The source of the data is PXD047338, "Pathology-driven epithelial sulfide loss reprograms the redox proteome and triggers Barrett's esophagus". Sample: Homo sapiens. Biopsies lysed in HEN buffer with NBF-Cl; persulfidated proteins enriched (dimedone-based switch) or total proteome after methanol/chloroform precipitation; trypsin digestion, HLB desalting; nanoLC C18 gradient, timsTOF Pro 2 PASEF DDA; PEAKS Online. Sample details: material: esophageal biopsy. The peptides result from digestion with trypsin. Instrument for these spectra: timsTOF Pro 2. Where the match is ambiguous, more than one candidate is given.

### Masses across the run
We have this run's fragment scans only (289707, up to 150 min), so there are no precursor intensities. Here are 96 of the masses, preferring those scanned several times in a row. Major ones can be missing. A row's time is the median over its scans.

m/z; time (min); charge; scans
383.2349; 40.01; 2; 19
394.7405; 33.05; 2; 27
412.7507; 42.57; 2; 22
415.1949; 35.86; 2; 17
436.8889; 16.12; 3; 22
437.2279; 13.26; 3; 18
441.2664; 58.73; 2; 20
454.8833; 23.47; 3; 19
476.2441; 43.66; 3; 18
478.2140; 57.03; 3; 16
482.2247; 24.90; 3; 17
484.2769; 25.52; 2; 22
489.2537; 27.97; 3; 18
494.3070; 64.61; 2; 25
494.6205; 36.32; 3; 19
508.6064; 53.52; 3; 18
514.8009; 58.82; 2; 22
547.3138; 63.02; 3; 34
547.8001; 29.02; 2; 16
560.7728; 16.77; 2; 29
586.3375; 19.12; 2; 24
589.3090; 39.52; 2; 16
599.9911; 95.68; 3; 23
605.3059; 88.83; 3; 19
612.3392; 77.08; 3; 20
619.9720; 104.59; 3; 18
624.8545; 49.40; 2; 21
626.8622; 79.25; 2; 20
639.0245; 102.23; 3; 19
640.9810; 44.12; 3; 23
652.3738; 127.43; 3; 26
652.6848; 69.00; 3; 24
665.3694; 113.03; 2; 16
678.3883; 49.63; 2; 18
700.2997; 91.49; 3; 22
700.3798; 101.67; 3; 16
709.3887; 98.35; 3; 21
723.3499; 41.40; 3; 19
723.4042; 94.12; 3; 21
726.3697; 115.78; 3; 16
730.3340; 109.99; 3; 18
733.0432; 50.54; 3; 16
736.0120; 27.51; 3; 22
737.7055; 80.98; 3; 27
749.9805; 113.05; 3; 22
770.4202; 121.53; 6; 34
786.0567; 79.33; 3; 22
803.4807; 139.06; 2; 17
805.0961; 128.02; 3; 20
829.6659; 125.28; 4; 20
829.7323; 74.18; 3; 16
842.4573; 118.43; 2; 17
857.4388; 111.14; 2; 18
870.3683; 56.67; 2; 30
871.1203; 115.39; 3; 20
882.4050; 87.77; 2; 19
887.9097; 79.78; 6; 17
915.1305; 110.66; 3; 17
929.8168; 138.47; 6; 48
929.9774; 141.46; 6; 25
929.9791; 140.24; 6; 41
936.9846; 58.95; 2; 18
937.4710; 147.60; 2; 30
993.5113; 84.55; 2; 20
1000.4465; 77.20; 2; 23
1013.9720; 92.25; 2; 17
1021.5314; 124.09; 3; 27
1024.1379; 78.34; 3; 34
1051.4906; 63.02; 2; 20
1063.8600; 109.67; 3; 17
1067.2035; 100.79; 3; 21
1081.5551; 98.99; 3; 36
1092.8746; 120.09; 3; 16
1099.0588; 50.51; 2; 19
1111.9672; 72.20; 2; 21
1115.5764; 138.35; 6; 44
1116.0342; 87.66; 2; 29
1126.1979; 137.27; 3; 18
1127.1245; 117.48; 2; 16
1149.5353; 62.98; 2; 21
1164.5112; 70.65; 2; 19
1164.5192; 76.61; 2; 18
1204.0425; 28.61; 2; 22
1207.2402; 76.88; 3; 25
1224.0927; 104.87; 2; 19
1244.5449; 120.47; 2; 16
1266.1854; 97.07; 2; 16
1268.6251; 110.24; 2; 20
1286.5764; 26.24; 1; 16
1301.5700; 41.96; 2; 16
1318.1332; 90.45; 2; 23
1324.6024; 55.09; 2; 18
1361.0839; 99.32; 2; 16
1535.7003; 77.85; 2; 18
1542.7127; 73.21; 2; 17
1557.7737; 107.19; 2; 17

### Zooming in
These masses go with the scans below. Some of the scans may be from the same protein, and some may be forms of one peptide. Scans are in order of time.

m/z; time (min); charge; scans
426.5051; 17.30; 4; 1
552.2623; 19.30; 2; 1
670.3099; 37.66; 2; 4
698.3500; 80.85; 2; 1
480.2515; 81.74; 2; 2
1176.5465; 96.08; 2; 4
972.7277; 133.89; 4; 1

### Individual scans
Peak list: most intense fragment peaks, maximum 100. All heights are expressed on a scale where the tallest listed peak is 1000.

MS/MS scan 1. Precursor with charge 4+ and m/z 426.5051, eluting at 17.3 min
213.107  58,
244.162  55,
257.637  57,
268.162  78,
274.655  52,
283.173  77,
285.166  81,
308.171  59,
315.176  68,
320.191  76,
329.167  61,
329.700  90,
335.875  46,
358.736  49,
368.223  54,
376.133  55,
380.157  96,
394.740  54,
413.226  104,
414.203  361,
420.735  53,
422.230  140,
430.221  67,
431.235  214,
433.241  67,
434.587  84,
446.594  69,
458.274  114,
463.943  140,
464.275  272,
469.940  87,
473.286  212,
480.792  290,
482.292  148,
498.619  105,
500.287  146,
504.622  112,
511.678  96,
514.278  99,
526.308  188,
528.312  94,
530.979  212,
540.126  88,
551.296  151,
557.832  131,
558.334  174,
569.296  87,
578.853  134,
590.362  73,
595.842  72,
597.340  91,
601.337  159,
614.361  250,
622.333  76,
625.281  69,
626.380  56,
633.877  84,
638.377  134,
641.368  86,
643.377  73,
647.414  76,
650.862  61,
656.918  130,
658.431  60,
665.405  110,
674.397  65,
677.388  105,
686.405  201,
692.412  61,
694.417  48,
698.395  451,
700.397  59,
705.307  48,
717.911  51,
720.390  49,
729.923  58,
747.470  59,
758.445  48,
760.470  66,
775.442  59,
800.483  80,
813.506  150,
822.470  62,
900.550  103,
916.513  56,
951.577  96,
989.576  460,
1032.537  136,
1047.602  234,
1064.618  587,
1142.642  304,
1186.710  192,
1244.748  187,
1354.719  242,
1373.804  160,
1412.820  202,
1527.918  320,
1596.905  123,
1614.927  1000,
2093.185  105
Peaks accounted for: 431.235 is y3, 601.337 is y5, 698.395 is y6, 1064.618 is y9, 315.176 is b3, 320.191 is b6^2+, 335.875 is b9^3+, 368.223 is b10^3+, 285.166 is y2-18, 413.226 is y3-18, 414.203 is y3-17, 526.308 is y4-18, 1047.602 is y9-17, 686.405 is y12-17^2+, 1527.918 is y13-17, 1614.927 is y14-17, 622.333 is b6-17, 1142.642 is b11-17, 692.412 is b13-17^2+
Likeliest peptide: ASRPARPLRPGLQQR
ID confidence: 90%
From: Ras association domain-containing protein 5 (RASSF5, Q8WWW0)

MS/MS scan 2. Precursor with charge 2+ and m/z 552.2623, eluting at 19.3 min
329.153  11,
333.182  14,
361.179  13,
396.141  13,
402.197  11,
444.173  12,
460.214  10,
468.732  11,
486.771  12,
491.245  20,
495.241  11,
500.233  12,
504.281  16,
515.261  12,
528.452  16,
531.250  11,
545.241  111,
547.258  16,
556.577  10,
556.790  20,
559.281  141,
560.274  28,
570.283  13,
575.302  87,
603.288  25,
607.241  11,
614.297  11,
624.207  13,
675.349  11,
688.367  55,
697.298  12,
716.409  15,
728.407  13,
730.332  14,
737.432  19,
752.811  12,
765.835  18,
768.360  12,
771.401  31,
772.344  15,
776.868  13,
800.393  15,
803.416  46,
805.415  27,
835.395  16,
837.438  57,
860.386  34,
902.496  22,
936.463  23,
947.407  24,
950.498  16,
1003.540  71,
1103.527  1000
Peaks accounted for: 333.182 is y3, 559.281 is y5, 860.386 is y7, 545.241 is b4, 500.233 is y8-17^2+, 1103.527 is p
Likeliest peptide: SRWDPETGR
ID confidence: 90%
From: Dual oxidase 1 (DUOX1, Q9NRD9) (or a close relative)

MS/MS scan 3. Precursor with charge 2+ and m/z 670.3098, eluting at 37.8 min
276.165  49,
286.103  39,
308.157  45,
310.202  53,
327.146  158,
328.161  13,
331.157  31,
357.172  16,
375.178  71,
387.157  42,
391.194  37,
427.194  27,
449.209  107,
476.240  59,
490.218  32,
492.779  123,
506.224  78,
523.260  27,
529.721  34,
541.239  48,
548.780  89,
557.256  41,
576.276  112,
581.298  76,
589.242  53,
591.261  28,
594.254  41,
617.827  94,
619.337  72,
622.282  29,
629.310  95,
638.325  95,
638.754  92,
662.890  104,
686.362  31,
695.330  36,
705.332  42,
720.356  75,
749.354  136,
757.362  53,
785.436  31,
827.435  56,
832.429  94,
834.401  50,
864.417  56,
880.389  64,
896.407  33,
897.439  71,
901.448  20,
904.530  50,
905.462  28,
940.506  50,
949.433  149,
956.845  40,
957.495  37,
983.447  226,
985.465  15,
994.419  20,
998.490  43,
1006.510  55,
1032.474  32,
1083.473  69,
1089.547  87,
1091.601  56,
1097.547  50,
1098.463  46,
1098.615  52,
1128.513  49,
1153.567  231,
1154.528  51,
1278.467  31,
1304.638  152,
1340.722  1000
Peaks accounted for: 391.194 is y3, 506.224 is y4, 749.354 is y6, 375.178 is y6^2+, 896.407 is y7, 983.447 is y8, 548.780 is y9^2+, 1153.567 is y10, 357.172 is b4, 834.401 is b8, 949.433 is b9, 557.256 is y5-64
Likeliest peptide: DAGLSFKDDM(ox)PK
ID confidence: 99%
From: Pre-mRNA-splicing factor RBM22 (RBM22, Q9NW64)

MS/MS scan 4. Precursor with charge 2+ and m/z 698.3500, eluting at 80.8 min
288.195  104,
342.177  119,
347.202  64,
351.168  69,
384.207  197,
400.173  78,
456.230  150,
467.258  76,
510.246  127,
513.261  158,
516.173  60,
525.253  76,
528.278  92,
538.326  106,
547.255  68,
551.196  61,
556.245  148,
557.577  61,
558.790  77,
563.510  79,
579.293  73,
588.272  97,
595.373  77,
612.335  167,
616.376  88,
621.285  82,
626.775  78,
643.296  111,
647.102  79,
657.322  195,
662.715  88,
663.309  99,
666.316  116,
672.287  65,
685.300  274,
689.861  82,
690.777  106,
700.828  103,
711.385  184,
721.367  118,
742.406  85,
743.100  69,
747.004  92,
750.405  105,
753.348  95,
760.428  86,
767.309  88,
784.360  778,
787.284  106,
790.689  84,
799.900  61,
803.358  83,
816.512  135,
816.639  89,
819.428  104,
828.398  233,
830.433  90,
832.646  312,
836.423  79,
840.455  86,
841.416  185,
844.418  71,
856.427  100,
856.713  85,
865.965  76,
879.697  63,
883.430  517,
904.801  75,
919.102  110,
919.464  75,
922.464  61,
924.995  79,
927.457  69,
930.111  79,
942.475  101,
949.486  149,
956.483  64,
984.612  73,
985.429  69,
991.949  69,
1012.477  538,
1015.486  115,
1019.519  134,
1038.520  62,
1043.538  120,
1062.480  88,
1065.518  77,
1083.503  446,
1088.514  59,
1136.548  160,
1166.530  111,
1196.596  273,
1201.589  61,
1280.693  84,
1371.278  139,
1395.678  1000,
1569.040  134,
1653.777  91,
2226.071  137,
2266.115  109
Peaks accounted for: 556.245 is y4, 685.300 is y5, 784.360 is y6, 883.430 is y7, 1012.477 is y8, 1083.503 is y9, 1196.596 is y10, 513.261 is b5, 612.335 is b6, 840.455 is b8, 819.428 is y7-64, 1019.519 is y9-64, 1065.518 is y9-18
Likeliest peptide: AQLAEVVESM(ox)FR
ID confidence: 99%
From: Dual oxidase 1 (DUOX1, Q9NRD9) (or a close relative)

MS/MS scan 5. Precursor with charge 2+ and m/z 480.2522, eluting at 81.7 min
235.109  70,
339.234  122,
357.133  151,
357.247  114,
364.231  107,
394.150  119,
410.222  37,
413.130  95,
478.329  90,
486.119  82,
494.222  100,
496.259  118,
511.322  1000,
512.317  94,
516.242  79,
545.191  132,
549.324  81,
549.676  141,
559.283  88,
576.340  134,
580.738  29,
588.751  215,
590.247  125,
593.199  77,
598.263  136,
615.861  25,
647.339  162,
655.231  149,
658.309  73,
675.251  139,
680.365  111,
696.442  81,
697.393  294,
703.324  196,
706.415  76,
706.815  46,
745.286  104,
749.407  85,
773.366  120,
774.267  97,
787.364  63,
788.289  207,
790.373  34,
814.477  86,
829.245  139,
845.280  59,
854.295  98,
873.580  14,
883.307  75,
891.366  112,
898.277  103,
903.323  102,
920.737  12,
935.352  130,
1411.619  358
Peaks accounted for: 357.247 is y3, 511.322 is y5, 697.393 is y6, 680.365 is y6-17, 235.109 is a2
Likeliest peptide: DFWPGPLK
ID confidence: 90%
From: Dual oxidase 1 (DUOX1, Q9NRD9)

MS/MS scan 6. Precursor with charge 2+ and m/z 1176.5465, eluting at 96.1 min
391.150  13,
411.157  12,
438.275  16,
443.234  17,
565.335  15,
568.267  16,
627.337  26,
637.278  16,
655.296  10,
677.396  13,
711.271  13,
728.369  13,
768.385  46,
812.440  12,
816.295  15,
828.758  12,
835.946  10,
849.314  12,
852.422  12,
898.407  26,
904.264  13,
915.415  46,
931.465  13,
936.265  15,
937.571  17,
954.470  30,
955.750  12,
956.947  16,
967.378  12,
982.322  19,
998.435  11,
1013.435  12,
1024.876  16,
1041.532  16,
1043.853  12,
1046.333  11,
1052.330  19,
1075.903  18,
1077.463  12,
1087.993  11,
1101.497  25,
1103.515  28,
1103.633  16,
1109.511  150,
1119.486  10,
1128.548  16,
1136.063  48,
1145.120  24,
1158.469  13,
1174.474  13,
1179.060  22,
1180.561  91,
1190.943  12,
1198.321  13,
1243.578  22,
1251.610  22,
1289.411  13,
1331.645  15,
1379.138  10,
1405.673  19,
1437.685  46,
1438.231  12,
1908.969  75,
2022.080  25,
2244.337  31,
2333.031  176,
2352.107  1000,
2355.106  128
Peaks accounted for: 443.234 is y4, 1109.511 is y11, 1180.561 is y12, 1251.610 is y13, 1437.685 is y14, 954.470 is y18^2+, 655.296 is b6, 768.385 is b7, 915.415 is b8, 1101.497 is b9, 1243.578 is b11, 637.278 is b6-18, 898.407 is b8-17
Likeliest peptide: DSQNPLLM(ox)WAAPDPATGQNGPR
ID confidence: 90%
From: Dual oxidase 1 (DUOX1, Q9NRD9) (or a close relative)

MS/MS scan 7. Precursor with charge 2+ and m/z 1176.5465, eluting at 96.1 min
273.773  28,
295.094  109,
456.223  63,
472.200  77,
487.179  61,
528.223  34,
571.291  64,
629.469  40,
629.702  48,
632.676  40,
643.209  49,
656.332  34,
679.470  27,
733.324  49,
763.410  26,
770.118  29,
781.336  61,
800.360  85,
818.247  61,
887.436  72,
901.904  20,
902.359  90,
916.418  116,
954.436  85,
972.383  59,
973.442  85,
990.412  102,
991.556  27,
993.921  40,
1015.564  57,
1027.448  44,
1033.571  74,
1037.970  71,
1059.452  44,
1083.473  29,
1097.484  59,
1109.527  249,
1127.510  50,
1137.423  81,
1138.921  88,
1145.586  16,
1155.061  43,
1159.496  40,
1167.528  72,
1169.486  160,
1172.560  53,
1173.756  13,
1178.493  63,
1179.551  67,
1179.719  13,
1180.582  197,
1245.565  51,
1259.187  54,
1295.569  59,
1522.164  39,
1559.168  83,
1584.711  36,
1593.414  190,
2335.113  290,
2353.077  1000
Peaks accounted for: 571.291 is y5, 1109.527 is y11, 1584.711 is y15
Likeliest peptide: DSQNPLLM(ox)WAAPDPATGQNGPR
ID confidence: 60%
From: Dual oxidase 1 (DUOX1, Q9NRD9) (or a close relative), if the peptide is right

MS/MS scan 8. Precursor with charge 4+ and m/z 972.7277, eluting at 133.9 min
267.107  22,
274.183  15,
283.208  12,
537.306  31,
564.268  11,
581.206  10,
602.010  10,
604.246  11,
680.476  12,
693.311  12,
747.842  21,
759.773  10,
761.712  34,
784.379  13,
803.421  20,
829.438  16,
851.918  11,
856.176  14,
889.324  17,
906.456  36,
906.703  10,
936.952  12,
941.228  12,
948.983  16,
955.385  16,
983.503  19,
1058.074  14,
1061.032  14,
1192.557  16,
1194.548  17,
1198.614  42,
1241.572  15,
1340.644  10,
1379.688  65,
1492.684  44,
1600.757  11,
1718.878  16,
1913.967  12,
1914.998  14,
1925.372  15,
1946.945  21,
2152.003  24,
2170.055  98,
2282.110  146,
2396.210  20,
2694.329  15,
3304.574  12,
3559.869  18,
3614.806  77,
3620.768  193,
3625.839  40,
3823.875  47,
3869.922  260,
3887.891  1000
Peaks accounted for: 274.183 is y2, 983.503 is y17^2+, 2170.055 is y19, 761.712 is y20^3+, 2396.210 is y21, 1198.614 is y21^2+, 267.107 is b2, 564.268 is b5, 1492.684 is b14, 1718.878 is b16, 2152.003 is y19-18, 3887.891 is p
Likeliest peptide: EHPSLQSAEDVDALLLGM(ox)ASQIAEREDHVLVEDVR
ID confidence: 60%
From: Dual oxidase 1 (DUOX1, Q9NRD9), if the peptide is right

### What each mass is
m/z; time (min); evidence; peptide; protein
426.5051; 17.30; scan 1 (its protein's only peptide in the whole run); ASRPARPLRPGLQQR; RASSF5 (rests on one peptide)
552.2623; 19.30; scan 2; SRWDPETGR; DUOX1 (or a close relative)
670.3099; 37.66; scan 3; DAGLSFKDDM(ox)PK; RBM22
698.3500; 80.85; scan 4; AQLAEVVESM(ox)FR; DUOX1 (or a close relative)
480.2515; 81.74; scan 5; DFWPGPLK; DUOX1
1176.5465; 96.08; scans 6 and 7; DSQNPLLM(ox)WAAPDPATGQNGPR; DUOX1 (or a close relative)
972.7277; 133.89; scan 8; EHPSLQSAEDVDALLLGM(ox)ASQIAEREDHVLVEDVR (uncertain); DUOX1, if the peptide is right

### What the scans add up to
- Scans 2, 4, 5 and 6: 4 peptides of Dual oxidase 1 (DUOX1, Q9NRD9). These scans cover residues 149-157, 208-229, 406-413 and 894-905 of its 1551 residues. 3 of the peptides could also come from a close relative. Scans 7 and 8 may belong here too.